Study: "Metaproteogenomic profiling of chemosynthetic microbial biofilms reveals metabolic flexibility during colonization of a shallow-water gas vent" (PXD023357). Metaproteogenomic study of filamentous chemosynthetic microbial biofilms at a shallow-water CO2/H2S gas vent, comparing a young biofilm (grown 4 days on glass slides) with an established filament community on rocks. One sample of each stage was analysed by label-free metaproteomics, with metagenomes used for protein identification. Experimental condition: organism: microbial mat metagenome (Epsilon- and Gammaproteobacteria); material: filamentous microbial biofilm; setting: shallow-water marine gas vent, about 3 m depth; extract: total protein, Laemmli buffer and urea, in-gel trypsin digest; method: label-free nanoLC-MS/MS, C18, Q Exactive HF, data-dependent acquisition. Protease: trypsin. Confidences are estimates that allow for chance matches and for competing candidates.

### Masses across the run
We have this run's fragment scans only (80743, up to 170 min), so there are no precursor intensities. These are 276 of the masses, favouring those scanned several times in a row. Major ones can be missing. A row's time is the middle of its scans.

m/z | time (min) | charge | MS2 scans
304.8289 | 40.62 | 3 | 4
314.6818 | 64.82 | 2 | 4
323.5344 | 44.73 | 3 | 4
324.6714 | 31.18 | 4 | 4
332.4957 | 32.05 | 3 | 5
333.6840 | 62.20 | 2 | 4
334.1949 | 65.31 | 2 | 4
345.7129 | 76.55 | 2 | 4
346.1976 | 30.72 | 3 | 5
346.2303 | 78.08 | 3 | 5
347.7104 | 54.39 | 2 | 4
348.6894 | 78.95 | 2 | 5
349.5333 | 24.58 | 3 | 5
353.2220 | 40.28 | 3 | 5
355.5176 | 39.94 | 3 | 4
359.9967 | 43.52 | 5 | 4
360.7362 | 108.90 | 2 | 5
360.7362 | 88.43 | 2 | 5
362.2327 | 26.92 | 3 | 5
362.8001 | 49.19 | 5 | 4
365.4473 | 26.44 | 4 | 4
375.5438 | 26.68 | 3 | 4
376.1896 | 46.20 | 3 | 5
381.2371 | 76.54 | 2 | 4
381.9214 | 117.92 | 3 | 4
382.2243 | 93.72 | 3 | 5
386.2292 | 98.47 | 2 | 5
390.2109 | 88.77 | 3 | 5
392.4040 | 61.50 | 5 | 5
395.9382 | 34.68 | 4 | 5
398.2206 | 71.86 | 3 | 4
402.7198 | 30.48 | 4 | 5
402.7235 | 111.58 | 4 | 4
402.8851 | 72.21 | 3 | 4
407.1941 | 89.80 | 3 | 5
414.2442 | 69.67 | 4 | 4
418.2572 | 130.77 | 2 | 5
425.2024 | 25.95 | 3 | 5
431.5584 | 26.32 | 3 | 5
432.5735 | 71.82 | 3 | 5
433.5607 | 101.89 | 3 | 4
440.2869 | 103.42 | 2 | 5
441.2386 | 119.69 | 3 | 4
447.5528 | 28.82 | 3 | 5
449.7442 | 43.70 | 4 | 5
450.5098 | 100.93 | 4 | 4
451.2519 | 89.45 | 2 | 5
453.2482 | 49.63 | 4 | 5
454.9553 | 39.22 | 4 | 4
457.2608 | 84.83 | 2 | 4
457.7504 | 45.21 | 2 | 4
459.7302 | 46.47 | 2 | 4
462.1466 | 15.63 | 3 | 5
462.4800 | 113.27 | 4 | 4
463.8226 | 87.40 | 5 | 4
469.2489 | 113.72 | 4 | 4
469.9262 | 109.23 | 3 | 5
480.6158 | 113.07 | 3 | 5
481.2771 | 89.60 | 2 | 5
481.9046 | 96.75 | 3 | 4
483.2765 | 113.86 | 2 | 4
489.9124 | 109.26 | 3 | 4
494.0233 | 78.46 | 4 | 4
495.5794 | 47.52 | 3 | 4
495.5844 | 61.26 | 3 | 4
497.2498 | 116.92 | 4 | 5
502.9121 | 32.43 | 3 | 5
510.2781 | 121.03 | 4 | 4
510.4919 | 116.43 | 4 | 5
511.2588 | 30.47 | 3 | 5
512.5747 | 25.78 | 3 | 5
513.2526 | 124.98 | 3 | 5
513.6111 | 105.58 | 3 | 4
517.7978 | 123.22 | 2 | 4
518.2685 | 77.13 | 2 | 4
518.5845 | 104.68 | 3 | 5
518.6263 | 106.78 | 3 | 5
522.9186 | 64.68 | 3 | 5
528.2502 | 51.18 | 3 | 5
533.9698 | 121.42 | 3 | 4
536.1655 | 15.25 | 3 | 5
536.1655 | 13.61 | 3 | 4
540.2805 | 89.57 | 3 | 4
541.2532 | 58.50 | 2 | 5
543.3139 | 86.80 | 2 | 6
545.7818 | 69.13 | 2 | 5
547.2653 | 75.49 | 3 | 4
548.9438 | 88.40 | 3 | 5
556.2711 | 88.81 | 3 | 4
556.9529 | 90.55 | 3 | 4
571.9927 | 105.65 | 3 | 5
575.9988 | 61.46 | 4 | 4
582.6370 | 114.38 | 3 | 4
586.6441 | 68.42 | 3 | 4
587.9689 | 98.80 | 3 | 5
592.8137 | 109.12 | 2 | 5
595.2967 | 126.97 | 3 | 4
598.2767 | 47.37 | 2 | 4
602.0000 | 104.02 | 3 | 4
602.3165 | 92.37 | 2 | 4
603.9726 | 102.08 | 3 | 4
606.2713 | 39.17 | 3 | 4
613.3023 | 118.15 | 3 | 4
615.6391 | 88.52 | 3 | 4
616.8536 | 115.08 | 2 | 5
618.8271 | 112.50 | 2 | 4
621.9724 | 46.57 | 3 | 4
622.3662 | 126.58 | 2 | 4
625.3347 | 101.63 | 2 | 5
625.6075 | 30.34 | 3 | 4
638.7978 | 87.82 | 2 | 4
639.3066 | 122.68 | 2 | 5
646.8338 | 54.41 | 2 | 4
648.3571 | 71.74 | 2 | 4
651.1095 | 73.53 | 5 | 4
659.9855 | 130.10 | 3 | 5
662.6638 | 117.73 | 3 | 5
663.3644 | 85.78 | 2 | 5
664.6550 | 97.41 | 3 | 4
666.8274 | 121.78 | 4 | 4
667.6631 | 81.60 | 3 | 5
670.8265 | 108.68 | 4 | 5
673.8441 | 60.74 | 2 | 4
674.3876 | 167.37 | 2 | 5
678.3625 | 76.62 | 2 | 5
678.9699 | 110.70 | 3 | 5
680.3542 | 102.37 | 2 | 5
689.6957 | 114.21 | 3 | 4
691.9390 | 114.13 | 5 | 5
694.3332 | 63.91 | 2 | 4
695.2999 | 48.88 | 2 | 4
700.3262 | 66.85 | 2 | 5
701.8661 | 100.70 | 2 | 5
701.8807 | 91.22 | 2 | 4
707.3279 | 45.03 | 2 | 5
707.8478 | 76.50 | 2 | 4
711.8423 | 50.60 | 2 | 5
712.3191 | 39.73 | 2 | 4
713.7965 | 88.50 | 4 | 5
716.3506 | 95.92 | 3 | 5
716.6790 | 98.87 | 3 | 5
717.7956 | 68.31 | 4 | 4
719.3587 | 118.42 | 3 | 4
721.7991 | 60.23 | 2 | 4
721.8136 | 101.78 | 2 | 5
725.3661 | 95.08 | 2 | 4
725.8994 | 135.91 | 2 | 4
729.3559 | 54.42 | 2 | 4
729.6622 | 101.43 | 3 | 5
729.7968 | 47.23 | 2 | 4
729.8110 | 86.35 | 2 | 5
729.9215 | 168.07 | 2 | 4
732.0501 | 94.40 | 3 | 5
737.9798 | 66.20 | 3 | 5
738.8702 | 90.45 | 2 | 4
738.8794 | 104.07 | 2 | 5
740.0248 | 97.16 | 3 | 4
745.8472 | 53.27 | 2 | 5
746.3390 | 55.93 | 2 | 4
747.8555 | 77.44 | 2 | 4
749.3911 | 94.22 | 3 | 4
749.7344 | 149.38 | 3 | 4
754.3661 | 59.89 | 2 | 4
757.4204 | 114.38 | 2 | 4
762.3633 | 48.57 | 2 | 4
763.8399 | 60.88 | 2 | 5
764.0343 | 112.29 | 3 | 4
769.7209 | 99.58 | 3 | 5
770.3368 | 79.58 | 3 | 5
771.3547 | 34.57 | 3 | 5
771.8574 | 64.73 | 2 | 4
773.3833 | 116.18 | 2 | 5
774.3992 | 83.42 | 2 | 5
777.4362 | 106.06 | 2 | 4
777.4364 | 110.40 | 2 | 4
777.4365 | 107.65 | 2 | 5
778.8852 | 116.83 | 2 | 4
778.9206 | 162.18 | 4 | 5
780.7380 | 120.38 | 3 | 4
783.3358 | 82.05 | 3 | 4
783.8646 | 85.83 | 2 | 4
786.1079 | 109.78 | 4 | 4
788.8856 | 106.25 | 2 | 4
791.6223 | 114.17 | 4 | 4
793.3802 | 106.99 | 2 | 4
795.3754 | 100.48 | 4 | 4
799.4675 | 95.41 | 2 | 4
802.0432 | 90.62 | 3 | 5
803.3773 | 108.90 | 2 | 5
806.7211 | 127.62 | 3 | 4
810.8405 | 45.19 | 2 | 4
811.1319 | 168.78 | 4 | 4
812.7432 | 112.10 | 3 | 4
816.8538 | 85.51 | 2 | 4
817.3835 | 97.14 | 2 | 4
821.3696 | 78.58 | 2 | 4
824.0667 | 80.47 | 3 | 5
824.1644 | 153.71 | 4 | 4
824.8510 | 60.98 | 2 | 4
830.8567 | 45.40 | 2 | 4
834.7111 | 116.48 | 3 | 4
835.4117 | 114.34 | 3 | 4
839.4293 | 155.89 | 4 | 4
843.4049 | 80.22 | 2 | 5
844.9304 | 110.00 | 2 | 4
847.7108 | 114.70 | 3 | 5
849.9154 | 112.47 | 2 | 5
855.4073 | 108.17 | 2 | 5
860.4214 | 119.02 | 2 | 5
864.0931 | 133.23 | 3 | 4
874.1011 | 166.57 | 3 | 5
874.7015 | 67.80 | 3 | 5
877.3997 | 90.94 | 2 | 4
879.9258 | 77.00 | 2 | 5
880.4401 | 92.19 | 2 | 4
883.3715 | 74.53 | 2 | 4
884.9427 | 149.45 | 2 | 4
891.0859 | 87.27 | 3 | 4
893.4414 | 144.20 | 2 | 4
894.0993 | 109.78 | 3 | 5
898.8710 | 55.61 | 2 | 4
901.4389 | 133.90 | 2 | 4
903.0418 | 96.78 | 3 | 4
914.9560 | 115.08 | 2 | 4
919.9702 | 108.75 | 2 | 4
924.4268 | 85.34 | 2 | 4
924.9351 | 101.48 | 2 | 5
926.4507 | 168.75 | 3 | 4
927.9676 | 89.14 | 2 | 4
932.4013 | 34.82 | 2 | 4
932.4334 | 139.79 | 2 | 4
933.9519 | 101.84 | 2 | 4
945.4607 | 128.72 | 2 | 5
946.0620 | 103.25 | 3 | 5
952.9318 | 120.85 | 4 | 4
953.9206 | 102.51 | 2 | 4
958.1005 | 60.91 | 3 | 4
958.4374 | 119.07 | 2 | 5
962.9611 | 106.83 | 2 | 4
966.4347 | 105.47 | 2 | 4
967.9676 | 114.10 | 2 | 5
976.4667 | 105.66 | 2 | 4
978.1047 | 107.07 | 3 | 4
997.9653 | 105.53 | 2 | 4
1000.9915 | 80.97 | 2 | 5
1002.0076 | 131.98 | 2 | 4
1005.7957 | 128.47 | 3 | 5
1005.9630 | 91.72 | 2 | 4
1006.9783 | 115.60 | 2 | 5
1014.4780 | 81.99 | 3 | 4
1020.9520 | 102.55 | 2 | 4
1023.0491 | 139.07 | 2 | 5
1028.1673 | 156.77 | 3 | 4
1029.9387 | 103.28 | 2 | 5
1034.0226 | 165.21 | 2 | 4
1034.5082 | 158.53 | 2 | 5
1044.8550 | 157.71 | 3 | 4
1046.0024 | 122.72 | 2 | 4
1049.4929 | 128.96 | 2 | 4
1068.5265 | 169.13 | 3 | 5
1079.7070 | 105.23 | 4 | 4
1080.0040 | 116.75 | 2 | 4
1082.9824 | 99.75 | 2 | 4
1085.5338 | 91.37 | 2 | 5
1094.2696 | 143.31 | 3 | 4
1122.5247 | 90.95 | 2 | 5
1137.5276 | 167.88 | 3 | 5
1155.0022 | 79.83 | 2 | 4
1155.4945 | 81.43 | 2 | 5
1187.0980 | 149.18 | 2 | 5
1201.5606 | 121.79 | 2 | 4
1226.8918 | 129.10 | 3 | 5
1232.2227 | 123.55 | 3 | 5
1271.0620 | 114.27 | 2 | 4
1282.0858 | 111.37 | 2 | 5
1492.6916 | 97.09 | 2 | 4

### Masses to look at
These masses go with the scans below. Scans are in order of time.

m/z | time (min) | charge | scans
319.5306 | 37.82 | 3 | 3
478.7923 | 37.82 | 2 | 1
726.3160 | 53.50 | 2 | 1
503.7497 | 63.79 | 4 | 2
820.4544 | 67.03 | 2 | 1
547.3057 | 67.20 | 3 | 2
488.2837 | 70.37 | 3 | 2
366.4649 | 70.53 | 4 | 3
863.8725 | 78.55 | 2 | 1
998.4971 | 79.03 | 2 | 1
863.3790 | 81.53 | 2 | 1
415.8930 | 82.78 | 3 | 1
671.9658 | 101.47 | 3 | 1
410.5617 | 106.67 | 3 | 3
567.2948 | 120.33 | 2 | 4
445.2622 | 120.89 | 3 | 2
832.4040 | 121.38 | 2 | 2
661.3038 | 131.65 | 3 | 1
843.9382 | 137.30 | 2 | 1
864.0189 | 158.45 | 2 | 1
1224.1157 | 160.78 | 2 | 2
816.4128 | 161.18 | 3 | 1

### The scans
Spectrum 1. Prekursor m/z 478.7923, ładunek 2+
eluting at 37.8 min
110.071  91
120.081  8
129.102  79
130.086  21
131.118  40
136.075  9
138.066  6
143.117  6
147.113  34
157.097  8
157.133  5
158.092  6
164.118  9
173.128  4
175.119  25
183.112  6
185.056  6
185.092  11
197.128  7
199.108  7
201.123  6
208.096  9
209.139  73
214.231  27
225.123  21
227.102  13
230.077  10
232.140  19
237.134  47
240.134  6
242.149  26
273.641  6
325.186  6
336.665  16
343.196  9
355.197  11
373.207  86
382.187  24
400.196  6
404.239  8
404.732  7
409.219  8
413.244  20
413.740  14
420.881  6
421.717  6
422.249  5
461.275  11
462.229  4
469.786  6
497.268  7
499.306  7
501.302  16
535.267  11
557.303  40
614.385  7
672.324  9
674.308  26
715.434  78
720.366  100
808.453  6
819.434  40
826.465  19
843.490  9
ID: LQTLKPEK
Certainty: 99%
Identified fragments: 129.102: y1-H2O | 130.086: y1-NH3 | 147.113: y1 | 225.123: b2-NH3 | 242.149: b2 | 325.186: b3-H2O | 343.196: b3 | 355.197: y3-H2O | 373.207: y3 | 413.244: y7-H2O++ | 413.740: y7-NH3++ | 422.249: y7++ | 469.786: p-H2O++ | 501.302: y4 | 614.385: y5 | 715.434: y6 | 826.465: y7-NH3 | 843.490: y7

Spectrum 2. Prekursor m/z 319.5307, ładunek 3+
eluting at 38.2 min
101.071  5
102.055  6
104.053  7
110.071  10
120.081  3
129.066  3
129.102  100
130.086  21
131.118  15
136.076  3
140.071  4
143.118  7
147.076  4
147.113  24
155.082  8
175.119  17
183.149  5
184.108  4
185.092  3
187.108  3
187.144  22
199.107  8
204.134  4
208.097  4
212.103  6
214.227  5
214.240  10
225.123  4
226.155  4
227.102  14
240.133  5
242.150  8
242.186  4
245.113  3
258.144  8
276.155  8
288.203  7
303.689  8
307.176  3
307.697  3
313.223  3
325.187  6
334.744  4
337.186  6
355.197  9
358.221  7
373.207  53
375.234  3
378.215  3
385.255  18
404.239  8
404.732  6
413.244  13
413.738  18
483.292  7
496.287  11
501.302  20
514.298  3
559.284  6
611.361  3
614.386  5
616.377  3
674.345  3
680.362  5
Same neutral mass as scan 1, in a different charge state and at about the same time. Recurring here: scan 1's b2, y1, y3, y4 and y5.
ID: LQTLKPEK
Certainty: 99%
Identified fragments: 101.071: Q immonium | 102.055: E immonium | 129.102: y1-H2O | 130.086: y1-NH3 | 147.113: y1 | 187.108: y3++ | 225.123: b2-NH3 | 242.150: b2 | 258.144: y2-H2O | 276.155: y2 | 307.697: y5++ | 325.187: b3-H2O | 355.197: y3-H2O | 358.221: y6++ | 373.207: y3 | 413.244: y7-H2O++ | 413.738: y7-NH3++ | 483.292: y4-H2O | 501.302: y4 | 614.386: y5

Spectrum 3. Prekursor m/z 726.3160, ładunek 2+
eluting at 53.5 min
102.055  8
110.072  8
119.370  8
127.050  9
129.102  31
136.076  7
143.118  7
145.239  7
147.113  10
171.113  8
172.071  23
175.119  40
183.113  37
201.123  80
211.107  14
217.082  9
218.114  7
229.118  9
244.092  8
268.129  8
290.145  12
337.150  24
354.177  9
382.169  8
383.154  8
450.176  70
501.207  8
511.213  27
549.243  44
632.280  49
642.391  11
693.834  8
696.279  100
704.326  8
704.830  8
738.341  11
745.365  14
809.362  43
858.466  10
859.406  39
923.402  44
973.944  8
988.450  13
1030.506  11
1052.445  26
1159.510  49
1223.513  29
ID: EVGNDQIM[+15.9949]VC[+57.0215]DR
Certainty: 99%
Identified fragments: 102.055: a1 | 172.071: GN internal | 175.119: y1 | 201.123: a2 | 211.107: b2-H2O | 229.118: b2 | 244.092: DQ internal | 268.129: b3-H2O | 290.145: y2 | 382.169: b4-H2O | 383.154: b4-NH3 | 450.176: y3 | 549.243: y4 | 632.280: y5-CH4SO | 696.279: y5 | 738.341: b7-H2O | 745.365: y6-CH4SO | 809.362: y6 | 988.450: y8-CH4SO | 1052.445: y8 | 1159.510: y10-CH4SO | 1223.513: y10

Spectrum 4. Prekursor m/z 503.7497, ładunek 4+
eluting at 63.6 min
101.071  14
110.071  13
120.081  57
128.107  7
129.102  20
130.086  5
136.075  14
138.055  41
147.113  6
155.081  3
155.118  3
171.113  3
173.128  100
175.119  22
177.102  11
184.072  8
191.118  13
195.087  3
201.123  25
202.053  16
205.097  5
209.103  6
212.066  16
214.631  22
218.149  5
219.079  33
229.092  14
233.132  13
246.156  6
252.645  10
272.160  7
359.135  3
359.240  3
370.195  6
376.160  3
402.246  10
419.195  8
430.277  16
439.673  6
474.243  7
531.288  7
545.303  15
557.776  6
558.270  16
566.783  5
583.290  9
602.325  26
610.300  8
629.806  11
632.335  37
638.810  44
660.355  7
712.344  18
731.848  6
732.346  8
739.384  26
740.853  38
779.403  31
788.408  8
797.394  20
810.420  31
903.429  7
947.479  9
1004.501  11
ID: TVAM[+15.9949]IGFGSQGHAHAENLR
Certainty: 99%
Identified fragments: 101.071: Q immonium | 110.071: H immonium | 120.081: F immonium | 171.113: VA internal | 173.128: a2 | 175.119: y1 | 177.102: GF-CO internal | 195.087: GH internal | 201.123: b2 | 205.097: GF internal | 209.103: HA internal | 219.079: AM[+15.9949] internal | 272.160: b3 | 370.195: y6++ | 402.246: y3 | 419.195: b4 | 474.243: y8++ | 531.288: y4 | 557.776: y10-H2O++ | 558.270: y10-NH3++ | 566.783: y10++ | 602.325: y5 | 610.300: y11++ | 629.806: y12-H2O++ | 638.810: y12++ | 712.344: y13++ | 731.848: y14-H2O++ | 732.346: b15-H2O++ | 739.384: y6 | 740.853: y14++ | 797.394: y15++ | 810.420: y7 | 947.479: y8 | 1004.501: y9

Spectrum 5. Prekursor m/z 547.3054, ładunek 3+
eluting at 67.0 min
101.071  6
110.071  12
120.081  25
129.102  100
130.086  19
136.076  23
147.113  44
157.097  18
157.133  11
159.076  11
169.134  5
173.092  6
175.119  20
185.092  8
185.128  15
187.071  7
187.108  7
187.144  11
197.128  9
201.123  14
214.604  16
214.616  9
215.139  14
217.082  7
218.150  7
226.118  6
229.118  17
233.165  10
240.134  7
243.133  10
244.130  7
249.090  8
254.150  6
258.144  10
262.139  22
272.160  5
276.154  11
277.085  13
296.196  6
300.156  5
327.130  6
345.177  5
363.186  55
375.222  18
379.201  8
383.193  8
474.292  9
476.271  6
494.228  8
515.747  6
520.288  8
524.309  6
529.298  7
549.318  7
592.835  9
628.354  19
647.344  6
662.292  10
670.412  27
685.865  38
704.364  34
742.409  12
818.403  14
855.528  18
ID: GVIDASNQGKPVVLDK
Certainty: 99%
Identified fragments: 101.071: Q immonium | 129.102: a2 | 130.086: y1-NH3 | 147.113: y1 | 157.097: b2 | 159.076: AS internal | 169.134: PV-CO internal | 187.071: DA internal | 197.128: PV internal | 201.123: ID-CO internal | 229.118: ID internal | 244.130: y2-H2O | 262.139: y2 | 296.196: PVV internal | 300.156: IDA internal | 375.222: y3 | 474.292: y4 | 524.309: PVVLD internal | 549.318: y10++ | 592.835: y11++ | 628.354: y12++ | 670.412: y6 | 685.865: y13++ | 742.409: y14++ | 855.528: y8

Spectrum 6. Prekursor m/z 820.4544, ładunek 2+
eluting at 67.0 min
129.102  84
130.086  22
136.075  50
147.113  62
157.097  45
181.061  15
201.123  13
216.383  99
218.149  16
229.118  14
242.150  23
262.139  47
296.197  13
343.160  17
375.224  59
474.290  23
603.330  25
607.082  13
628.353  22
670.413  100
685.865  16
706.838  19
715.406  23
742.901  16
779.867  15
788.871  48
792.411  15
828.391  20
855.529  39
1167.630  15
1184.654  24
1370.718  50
Same neutral mass as scan 5, at another charge and at about the same time. Shared peaks include scan 5's y1, y2, y3, y4, y6, y8, y12++ and y13++.
ID: GVIDASNQGKPVVLDK
Certainty: 99%
Identified fragments: 129.102: a2 | 130.086: y1-NH3 | 147.113: y1 | 157.097: b2 | 201.123: ID-CO internal | 229.118: ID internal | 262.139: y2 | 296.197: PVV internal | 375.224: y3 | 474.290: y4 | 628.353: y12++ | 670.413: y6 | 685.865: y13++ | 855.529: y8 | 1167.630: y11-NH3 | 1184.654: y11 | 1370.718: y13

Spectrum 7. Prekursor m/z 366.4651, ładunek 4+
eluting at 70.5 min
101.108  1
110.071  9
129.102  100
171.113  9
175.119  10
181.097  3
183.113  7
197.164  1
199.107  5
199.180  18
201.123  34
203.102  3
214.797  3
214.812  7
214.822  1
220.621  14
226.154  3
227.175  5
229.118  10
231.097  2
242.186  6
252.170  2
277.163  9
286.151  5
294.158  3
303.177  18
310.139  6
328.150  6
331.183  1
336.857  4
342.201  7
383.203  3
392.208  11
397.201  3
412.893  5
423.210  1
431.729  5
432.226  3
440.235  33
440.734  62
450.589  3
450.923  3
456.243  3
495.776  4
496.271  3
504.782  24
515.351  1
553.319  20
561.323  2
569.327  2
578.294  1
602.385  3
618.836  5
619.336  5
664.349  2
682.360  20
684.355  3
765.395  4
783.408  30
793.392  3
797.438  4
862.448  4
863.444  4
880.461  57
ID: ILDIEPTKLHQR
Certainty: 99%
Identified fragments: 101.108: K immonium | 110.071: H immonium | 175.119: y1 | 199.180: a2 | 220.621: y3++ | 227.175: b2 | 277.163: y4++ | 286.151: y2-NH3 | 303.177: y2 | 310.139: EPT-H2O internal | 328.150: EPT internal | 336.857: y8+++ | 342.201: b3 | 412.893: y10+++ | 423.210: y3-NH3 | 440.235: y3 | 450.589: y11+++ | 450.923: y11+++ M+1 | 456.243: EPTK internal | 495.776: y8-H2O++ | 496.271: y8-NH3++ | 504.782: y8++ | 553.319: y4 | 561.323: y9++ | 618.836: y10++ | 619.336: y10++ M+1

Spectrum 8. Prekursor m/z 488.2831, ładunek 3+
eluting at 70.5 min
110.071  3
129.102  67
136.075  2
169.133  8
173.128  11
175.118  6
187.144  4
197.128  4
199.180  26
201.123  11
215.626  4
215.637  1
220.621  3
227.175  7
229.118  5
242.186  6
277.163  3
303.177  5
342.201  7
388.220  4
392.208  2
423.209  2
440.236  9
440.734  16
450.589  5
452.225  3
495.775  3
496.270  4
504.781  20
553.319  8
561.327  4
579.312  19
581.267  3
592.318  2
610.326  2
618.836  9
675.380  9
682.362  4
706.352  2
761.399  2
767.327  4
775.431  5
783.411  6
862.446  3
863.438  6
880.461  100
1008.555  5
The same neutral mass as scan 7, in a different charge state and at about the same time. Shared peaks include scan 7's y3, y3++, y4, y4++, y8++, y9++, y10++ and y11+++.
ID: ILDIEPTKLHQR
Certainty: 99%
Identified fragments: 110.071: H immonium | 175.118: y1 | 199.180: a2 | 220.621: y3++ | 227.175: b2 | 277.163: y4++ | 303.177: y2 | 342.201: b3 | 423.209: y3-NH3 | 440.236: y3 | 450.589: y11+++ | 495.775: y8-H2O++ | 496.270: y8-NH3++ | 504.781: y8++ | 553.319: y4 | 561.327: y9++ | 610.326: y10-NH3++ | 618.836: y10++ | 675.380: y11++ | 1008.555: y8

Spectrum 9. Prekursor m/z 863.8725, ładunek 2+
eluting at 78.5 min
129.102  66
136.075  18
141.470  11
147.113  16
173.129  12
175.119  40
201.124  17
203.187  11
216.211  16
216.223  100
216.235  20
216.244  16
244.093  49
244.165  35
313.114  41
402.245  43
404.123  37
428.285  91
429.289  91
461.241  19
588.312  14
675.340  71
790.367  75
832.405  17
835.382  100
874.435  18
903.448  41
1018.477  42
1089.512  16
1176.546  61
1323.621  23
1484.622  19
ID: DQC[+57.0215]FSADLN[+0.9840]SADVQR
Certainty: 99%
Identified fragments: 175.119: y1 | 244.093: b2 | 402.245: y3 | 404.123: b3 | 588.312: y5 | 675.340: y6 | 790.367: y7 | 903.448: y8 | 1018.477: y9 | 1089.512: y10 | 1176.546: y11 | 1323.621: y12

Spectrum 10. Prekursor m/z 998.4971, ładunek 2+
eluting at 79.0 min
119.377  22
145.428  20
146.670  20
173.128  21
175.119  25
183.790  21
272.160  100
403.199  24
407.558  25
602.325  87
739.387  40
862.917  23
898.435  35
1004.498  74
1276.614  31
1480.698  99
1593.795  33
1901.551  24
Against scan 4, the neutral mass is about 15.99 Da lighter. Shared peaks include that scan's b3, y1, y5, y6 and y9. Shifted by that mass: that scan's b4 to 403.199.
ID: TVAMIGFGSQGHAHAENLR
Certainty: 99%
Identified fragments: 173.128: a2 | 175.119: y1 | 272.160: b3 | 403.199: b4 | 602.325: y5 | 739.387: y6 | 862.917: y16++ | 898.435: y17++ | 1004.498: y9 | 1276.614: y12 | 1480.698: y14 | 1593.795: y15

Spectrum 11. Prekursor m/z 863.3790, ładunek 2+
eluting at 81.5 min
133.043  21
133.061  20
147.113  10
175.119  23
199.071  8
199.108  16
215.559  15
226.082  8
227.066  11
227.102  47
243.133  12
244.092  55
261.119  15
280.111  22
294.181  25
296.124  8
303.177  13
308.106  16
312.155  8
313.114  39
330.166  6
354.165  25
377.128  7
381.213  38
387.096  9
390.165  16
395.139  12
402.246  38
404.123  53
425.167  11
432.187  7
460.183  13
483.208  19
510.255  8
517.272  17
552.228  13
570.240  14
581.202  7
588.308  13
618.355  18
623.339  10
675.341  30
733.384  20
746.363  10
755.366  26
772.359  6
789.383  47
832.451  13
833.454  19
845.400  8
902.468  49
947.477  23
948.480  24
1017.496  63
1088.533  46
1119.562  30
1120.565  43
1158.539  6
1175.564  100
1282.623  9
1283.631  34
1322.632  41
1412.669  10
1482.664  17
Relative to scan 9, the neutral mass is about 0.99 Da lighter. Recurring here: that scan's b2, b3, y1, y3, y5 and y6. Moved by the same mass: that scan's y7 to 789.383, y8 to 902.468, y9 to 1017.496, y10 to 1088.533, y11 to 1175.564.
ID: DQC[+57.0215]FSADLNSADVQR
Certainty: 99%
Identified fragments: 133.043: C(cam) immonium | 175.119: y1 | 226.082: b2-H2O | 227.066: b2-NH3 | 244.092: b2 | 280.111: C[+57.0215]F-CO internal | 303.177: y2 | 308.106: C[+57.0215]F internal | 377.128: C[+57.0215]FS-H2O internal | 387.096: b3-NH3 | 395.139: C[+57.0215]FS internal | 402.246: y3 | 404.123: b3 | 517.272: y4 | 588.308: y5 | 675.341: y6 | 772.359: y7-NH3 | 789.383: y7 | 902.468: y8 | 1017.496: y9 | 1088.533: y10 | 1158.539: y11-NH3 | 1175.564: y11 | 1322.632: y12 | 1482.664: y13

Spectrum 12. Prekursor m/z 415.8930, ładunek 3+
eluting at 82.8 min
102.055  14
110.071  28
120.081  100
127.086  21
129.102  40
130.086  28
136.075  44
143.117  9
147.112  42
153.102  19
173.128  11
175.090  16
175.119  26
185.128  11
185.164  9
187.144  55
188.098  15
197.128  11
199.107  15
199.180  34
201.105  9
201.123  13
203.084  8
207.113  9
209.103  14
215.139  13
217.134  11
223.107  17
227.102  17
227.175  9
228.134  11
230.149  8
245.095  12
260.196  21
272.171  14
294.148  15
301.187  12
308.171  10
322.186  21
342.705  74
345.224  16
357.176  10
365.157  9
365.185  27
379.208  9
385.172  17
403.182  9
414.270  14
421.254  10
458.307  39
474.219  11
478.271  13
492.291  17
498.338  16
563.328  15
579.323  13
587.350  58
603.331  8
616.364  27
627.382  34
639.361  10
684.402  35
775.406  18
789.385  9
ID: IAHVAFEIAM[+15.9949]K
Certainty: 99%
Identified fragments: 102.055: E immonium | 110.071: H immonium | 120.081: F immonium | 129.102: y1-H2O | 130.086: y1-NH3 | 147.112: y1 | 185.128: b2 | 230.149: y2-CH4SO | 294.148: y2 | 301.187: y3-CH4SO | 308.171: AHV internal | 322.186: b3 | 365.185: y3 | 379.208: AHVA internal | 414.270: y4-CH4SO | 421.254: b4 | 478.271: y4 | 492.291: b5 | 639.361: b6

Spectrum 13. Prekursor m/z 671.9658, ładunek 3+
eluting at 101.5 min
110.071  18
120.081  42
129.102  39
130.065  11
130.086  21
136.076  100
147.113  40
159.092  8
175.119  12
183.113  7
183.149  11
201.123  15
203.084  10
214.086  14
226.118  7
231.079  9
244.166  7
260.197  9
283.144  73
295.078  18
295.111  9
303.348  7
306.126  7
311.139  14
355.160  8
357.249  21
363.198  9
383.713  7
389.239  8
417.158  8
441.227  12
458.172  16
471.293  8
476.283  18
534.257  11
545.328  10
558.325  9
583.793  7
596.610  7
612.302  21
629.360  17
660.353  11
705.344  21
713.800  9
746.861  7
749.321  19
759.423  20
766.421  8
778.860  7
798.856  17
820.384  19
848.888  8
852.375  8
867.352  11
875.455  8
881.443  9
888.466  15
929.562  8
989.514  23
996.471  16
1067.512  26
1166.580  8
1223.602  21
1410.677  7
ID: YFM[+15.9949]M[+15.9949]WGVADDHASNPIK
Certainty: 99%
Identified fragments: 110.071: H immonium | 120.081: F immonium | 129.102: y1-H2O | 130.086: y1-NH3 | 136.076: Y immonium | 147.113: y1 | 159.092: W immonium | 260.197: y2 | 283.144: a2 | 295.078: M[+15.9949]M[+15.9949] internal | 295.111: FM[+15.9949] internal | 311.139: b2 | 357.249: y3 | 383.713: y7++ | 441.227: y8++ | 458.172: b3 | 471.293: y4 | 534.257: y10++ | 558.325: y5 | 583.793: y11++ | 612.302: y12++ | 629.360: y6 | 705.344: y13++ | 746.861: y14-CH4SO++ | 766.421: y7 | 778.860: y14++ | 820.384: y15-CH4SO++ | 852.375: y15++ | 881.443: y8 | 996.471: y9 | 1067.512: y10 | 1166.580: y11 | 1223.602: y12

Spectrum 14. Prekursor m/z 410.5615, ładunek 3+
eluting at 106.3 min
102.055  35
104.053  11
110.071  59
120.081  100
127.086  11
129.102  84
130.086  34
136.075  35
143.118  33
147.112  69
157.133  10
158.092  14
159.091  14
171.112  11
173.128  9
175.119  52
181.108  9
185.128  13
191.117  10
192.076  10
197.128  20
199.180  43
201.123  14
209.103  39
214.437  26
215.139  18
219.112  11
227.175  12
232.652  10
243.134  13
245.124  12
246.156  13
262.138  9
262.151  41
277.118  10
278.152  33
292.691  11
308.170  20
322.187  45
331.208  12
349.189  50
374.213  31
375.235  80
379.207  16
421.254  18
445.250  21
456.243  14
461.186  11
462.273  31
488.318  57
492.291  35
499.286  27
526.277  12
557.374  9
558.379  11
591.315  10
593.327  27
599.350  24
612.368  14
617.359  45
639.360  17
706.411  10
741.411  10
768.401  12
Compared with scan 12, this peptide measures about 15.99 Da lighter. The peaks in common include scan 12's b2, b3, b4, b5, b6 and y1. Shifted by that mass: scan 12's y2 to 278.152, y3 to 349.189, y4 to 462.273.
ID: IAHVAFEIAMK
Certainty: 99%
Identified fragments: 102.055: E immonium | 104.053: M immonium | 110.071: H immonium | 120.081: F immonium | 129.102: y1-H2O | 130.086: y1-NH3 | 147.112: y1 | 157.133: a2 | 185.128: b2 | 278.152: y2 | 308.170: AHV internal | 322.187: b3 | 349.189: y3 | 379.207: AHVA internal | 421.254: b4 | 445.250: y4-NH3 | 462.273: y4 | 492.291: b5 | 591.315: y5 | 639.360: b6 | 768.401: b7

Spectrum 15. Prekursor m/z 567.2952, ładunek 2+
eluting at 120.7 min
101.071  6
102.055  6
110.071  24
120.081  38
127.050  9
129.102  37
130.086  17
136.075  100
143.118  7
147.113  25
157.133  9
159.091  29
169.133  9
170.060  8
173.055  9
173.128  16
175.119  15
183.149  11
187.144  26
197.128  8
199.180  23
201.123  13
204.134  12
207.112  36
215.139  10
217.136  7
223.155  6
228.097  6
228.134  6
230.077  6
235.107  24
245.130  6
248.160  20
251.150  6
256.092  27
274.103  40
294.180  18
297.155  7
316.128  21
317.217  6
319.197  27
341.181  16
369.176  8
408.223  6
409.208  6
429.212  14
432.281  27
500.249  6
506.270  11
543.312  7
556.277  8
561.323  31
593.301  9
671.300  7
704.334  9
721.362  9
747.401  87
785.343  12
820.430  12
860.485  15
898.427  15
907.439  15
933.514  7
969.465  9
ID: GDTLWEIATK
Certainty: 99%
Identified fragments: 102.055: E immonium | 129.102: y1-H2O | 130.086: y1-NH3 | 147.113: y1 | 159.091: W immonium | 173.055: b2 | 248.160: y2 | 256.092: b3-H2O | 274.103: b3 | 319.197: y3 | 369.176: b4-H2O | 429.212: LWE internal | 432.281: y4 | 500.249: WEIA internal | 543.312: y5-H2O | 561.323: y5 | 747.401: y6 | 860.485: y7 | 969.465: b9-H2O

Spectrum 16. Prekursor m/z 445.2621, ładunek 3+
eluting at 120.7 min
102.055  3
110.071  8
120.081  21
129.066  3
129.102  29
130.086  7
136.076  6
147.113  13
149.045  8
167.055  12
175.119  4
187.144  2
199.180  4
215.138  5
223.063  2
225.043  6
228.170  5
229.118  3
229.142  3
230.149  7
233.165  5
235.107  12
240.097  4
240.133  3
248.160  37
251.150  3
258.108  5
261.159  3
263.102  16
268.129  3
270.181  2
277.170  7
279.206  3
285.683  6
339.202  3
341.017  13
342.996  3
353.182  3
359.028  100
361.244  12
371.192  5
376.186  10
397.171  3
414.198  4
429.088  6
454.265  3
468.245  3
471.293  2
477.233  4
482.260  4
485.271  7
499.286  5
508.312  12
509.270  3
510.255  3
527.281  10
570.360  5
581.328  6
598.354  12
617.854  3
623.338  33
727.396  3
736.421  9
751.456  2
ID: VKEQLIDFITK
Certainty: 99%
Identified fragments: 102.055: E immonium | 120.081: F immonium | 129.102: y1-H2O | 130.086: y1-NH3 | 147.113: y1 | 228.170: b2 | 230.149: y2-H2O | 248.160: y2 | 339.202: b3-H2O | 353.182: EQL-H2O internal | 361.244: y3 | 371.192: EQL internal | 376.186: IDF internal | 468.245: b4-NH3 | 477.233: DFIT internal | 485.271: b4 | 499.286: KEQL internal | 508.312: y4 | 570.360: a5 | 581.328: b5-NH3 | 598.354: b5 | 617.854: y10++ | 623.338: y5 | 736.421: y6

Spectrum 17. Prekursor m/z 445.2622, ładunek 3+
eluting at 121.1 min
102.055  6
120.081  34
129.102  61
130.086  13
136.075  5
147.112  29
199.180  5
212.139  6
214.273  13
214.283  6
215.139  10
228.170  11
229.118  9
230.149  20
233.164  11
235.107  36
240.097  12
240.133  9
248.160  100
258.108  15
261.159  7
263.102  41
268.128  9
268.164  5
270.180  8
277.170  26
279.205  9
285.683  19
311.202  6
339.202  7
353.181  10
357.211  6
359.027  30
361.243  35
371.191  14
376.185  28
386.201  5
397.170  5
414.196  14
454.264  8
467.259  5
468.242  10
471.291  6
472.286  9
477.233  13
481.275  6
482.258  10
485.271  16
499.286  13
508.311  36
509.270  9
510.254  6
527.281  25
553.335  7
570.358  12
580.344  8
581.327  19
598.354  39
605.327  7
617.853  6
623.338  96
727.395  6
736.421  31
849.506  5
Same precursor as scan 16 and at about the same time. Shared peaks include that scan's b5, y1, y2, y3, y4, y5, y6 and y10++.
ID: VKEQLIDFITK
Certainty: 99%
Identified fragments: 102.055: E immonium | 120.081: F immonium | 129.102: y1-H2O | 130.086: y1-NH3 | 147.112: y1 | 215.139: IT internal | 228.170: b2 | 229.118: ID internal | 230.149: y2-H2O | 233.164: FI-CO internal | 235.107: DF-CO internal | 240.097: EQ-H2O internal | 248.160: y2 | 258.108: EQ internal | 261.159: FI internal | 263.102: DF internal | 339.202: b3-H2O | 353.181: EQL-H2O internal | 357.211: b3 | 361.243: y3 | 371.191: EQL internal | 376.185: IDF internal | 386.201: KEQ internal | 467.259: b4-H2O | 468.242: b4-NH3 | 477.233: DFIT internal | 485.271: b4 | 499.286: KEQL internal | 508.311: y4 | 570.358: a5 | 580.344: b5-H2O | 581.327: b5-NH3 | 598.354: b5 | 605.327: y5-H2O | 617.853: y10++ | 623.338: y5 | 736.421: y6 | 849.506: y7

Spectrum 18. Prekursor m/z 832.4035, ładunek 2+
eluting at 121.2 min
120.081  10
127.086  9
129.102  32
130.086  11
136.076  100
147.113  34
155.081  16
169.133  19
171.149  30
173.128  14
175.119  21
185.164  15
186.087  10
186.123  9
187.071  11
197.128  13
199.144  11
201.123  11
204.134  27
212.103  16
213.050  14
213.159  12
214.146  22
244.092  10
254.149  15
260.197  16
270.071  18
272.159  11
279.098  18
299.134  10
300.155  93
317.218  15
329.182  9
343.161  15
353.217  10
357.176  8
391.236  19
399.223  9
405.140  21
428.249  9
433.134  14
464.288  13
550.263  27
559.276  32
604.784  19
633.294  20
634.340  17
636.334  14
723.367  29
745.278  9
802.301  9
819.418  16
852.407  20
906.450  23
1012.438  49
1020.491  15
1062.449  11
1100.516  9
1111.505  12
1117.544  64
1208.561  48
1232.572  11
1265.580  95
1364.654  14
ID: ADIVGPVC[+57.0215]ESGDFLGK
Certainty: 99%
Identified fragments: 120.081: F immonium | 127.086: GP-CO internal | 129.102: y1-H2O | 130.086: y1-NH3 | 147.113: y1 | 155.081: GP internal | 169.133: PV-CO internal | 185.164: IV-CO internal | 186.123: y2-H2O | 187.071: b2 | 197.128: PV internal | 204.134: y2 | 213.159: IV internal | 254.149: VGP internal | 272.159: a3 | 300.155: b3 | 317.218: y3 | 353.217: VGPV internal | 399.223: b4 | 464.288: y4 | 604.784: y11++ | 633.294: y12++ | 636.334: y6 | 723.367: y7 | 852.407: y8 | 1012.438: y9 | 1111.505: y10 | 1208.561: y11 | 1265.580: y12 | 1364.654: y13

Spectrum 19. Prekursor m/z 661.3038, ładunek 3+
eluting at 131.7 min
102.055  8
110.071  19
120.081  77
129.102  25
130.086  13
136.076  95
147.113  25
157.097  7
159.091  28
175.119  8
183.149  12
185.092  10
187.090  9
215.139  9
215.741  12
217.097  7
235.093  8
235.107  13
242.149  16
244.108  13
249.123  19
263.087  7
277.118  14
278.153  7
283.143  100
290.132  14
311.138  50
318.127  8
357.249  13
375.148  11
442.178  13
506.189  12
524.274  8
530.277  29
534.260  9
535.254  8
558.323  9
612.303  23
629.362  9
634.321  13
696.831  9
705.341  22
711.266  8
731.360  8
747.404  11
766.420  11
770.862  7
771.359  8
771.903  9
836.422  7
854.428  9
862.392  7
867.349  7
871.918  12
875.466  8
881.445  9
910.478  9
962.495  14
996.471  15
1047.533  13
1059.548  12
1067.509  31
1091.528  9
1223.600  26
Against scan 13, the neutral mass is about 31.99 Da lighter. Recurring here: that scan's y7, y8, y9, y10, y10++, y12, y12++ and y13++.
ID: YFMMWGVADDHASNPIK
Certainty: 99%
Identified fragments: 110.071: H immonium | 120.081: F immonium | 129.102: y1-H2O | 130.086: y1-NH3 | 136.076: Y immonium | 147.113: y1 | 157.097: GV internal | 159.091: W immonium | 235.093: MM-CO internal | 244.108: WG internal | 263.087: MM internal | 283.143: a2 | 290.132: MW-CO internal | 311.138: b2 | 318.127: MW internal | 357.249: y3 | 375.148: MWG internal | 442.178: b3 | 506.189: MMWG internal | 534.260: y10++ | 558.323: y5 | 612.303: y12++ | 629.362: y6 | 696.831: y13-NH3++ | 705.341: y13++ | 766.420: y7 | 770.862: y14++ | 771.359: y14++ M+1 | 881.445: y8 | 996.471: y9 | 1067.509: y10 | 1223.600: y12

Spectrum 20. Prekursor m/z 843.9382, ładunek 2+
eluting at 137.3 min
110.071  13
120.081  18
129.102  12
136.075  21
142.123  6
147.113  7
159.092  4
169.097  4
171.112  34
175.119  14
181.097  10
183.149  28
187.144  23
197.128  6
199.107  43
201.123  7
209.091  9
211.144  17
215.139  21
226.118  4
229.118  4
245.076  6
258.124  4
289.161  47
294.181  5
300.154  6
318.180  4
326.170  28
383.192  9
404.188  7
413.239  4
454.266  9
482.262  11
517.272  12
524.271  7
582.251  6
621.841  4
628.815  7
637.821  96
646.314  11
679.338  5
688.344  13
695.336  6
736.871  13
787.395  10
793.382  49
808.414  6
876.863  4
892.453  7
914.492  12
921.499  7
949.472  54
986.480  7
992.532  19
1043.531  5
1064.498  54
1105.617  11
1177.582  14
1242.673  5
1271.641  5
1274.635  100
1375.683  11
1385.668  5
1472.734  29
ID: DEVTHLALFQNMIR
Certainty: 90%
Identified fragments: 110.071: H immonium | 120.081: F immonium | 175.119: y1 | 245.076: b2 | 582.251: b5 | 621.841: y10++ | 695.336: b6 | 808.414: y6 | 921.499: y7 | 992.532: y8 | 1105.617: y9 | 1242.673: y10

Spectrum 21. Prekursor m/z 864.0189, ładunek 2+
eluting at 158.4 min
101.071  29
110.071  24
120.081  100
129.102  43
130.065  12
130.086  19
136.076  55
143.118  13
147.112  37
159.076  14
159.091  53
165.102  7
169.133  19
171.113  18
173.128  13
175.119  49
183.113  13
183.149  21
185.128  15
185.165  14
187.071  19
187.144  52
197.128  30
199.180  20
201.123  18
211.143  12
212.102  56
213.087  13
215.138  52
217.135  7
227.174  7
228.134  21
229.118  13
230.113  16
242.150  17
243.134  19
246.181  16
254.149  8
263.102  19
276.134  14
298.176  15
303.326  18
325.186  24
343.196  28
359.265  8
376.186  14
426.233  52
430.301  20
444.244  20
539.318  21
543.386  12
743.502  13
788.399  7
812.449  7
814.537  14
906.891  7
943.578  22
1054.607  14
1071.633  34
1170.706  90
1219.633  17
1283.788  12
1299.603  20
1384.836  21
ID: TLQTIVQEASLLAIVK
Certainty: 99%
Identified fragments: 101.071: Q immonium | 129.102: y1-H2O | 130.086: y1-NH3 | 147.112: y1 | 159.076: AS internal | 173.128: SL-CO internal | 183.113: SL-H2O internal | 185.128: LA internal | 187.144: a2 | 197.128: b2-H2O | 199.180: LL-CO internal | 201.123: SL internal | 212.102: QT-H2O internal | 215.138: b2 | 227.174: LL internal | 228.134: VQ internal | 230.113: QT internal | 242.150: LQ internal | 246.181: y2 | 325.186: b3-H2O | 343.196: b3 | 359.265: y3 | 426.233: b4-H2O | 430.301: y4 | 444.244: b4 | 539.318: b5-H2O | 543.386: y5 | 743.502: y7 | 814.537: y8 | 943.578: y9 | 1054.607: y10-NH3 | 1071.633: y10 | 1170.706: y11 | 1283.788: y12 | 1384.836: y13

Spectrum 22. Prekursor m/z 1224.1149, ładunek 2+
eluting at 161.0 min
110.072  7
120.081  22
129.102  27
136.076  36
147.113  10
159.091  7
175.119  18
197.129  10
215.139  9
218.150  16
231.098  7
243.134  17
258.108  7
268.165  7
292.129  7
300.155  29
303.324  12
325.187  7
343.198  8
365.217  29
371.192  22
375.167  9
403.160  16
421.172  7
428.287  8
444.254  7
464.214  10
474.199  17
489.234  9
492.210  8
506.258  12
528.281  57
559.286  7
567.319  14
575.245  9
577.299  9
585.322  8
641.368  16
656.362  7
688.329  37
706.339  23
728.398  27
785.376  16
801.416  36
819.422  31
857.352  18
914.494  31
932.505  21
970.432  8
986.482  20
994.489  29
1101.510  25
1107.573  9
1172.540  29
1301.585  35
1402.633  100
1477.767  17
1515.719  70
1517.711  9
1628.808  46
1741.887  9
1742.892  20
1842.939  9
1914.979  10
ID: LEGAYATLLITEADEESIYFAK
Certainty: 99%
Identified fragments: 120.081: F immonium | 129.102: y1-H2O | 136.076: Y immonium | 147.113: y1 | 215.139: a2 | 218.150: y2 | 231.098: TE internal | 243.134: b2 | 258.108: EGA internal | 292.129: GAY internal | 300.155: b3 | 343.198: a4 | 365.217: y3 | 371.192: b4 | 421.172: EGAY internal | 528.281: y4 | 641.368: y5 | 688.329: b7-H2O | 706.339: b7 | 728.398: y6 | 801.416: b8-H2O | 819.422: b8 | 914.494: b9-H2O | 932.505: b9 | 986.482: y8 | 1101.510: y9 | 1172.540: y10 | 1301.585: y11 | 1402.633: y12 | 1515.719: y13 | 1628.808: y14 | 1741.887: y15 | 1842.939: y16

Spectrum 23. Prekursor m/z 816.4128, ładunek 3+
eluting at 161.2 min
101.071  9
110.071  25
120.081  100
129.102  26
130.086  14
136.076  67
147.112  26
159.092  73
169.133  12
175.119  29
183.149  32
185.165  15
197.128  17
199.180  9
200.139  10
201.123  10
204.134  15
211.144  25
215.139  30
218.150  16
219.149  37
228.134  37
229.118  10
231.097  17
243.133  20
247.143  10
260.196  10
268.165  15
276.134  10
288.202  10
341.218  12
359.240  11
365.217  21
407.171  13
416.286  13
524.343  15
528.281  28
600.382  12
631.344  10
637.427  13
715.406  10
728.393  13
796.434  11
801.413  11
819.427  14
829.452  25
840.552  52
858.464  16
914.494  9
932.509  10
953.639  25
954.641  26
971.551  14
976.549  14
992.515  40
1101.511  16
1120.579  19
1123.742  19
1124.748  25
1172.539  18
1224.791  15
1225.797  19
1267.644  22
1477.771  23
Same neutral mass as scan 22, in a different charge state and at about the same time. Shared peaks include that scan's b9, y1, y2, y3, y4, y6, y9 and y10.
ID: LEGAYATLLITEADEESIYFAK
Certainty: 90%
Identified fragments: 120.081: F immonium | 129.102: y1-H2O | 130.086: y1-NH3 | 136.076: Y immonium | 147.112: y1 | 200.139: y2-H2O | 201.123: y2-NH3 | 215.139: a2 | 218.150: y2 | 243.133: b2 | 365.217: y3 | 528.281: y4 | 728.393: y6 | 801.413: b8-H2O | 819.427: b8 | 914.494: b9-H2O | 932.509: b9 | 1101.511: y9 | 1172.539: y10

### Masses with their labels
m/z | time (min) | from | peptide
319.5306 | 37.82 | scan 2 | LQTLKPEK
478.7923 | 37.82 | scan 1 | LQTLKPEK
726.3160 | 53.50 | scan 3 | EVGNDQIM[+15.9949]VC[+57.0215]DR
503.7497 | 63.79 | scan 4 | TVAM[+15.9949]IGFGSQGHAHAENLR
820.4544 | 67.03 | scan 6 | GVIDASNQGKPVVLDK
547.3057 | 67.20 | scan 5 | GVIDASNQGKPVVLDK
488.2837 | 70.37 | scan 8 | ILDIEPTKLHQR
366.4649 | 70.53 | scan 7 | ILDIEPTKLHQR
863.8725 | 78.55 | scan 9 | DQC[+57.0215]FSADLN[+0.9840]SADVQR
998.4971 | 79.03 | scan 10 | TVAMIGFGSQGHAHAENLR
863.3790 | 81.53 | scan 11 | DQC[+57.0215]FSADLNSADVQR
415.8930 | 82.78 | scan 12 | IAHVAFEIAM[+15.9949]K
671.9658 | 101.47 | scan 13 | YFM[+15.9949]M[+15.9949]WGVADDHASNPIK
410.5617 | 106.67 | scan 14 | IAHVAFEIAMK
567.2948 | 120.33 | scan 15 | GDTLWEIATK
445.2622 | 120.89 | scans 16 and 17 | VKEQLIDFITK
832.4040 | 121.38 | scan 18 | ADIVGPVC[+57.0215]ESGDFLGK
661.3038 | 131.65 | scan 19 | YFMMWGVADDHASNPIK
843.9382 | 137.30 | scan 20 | DEVTHLALFQNMIR
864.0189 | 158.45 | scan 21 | TLQTIVQEASLLAIVK
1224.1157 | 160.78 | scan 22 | LEGAYATLLITEADEESIYFAK
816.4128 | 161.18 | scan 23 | LEGAYATLLITEADEESIYFAK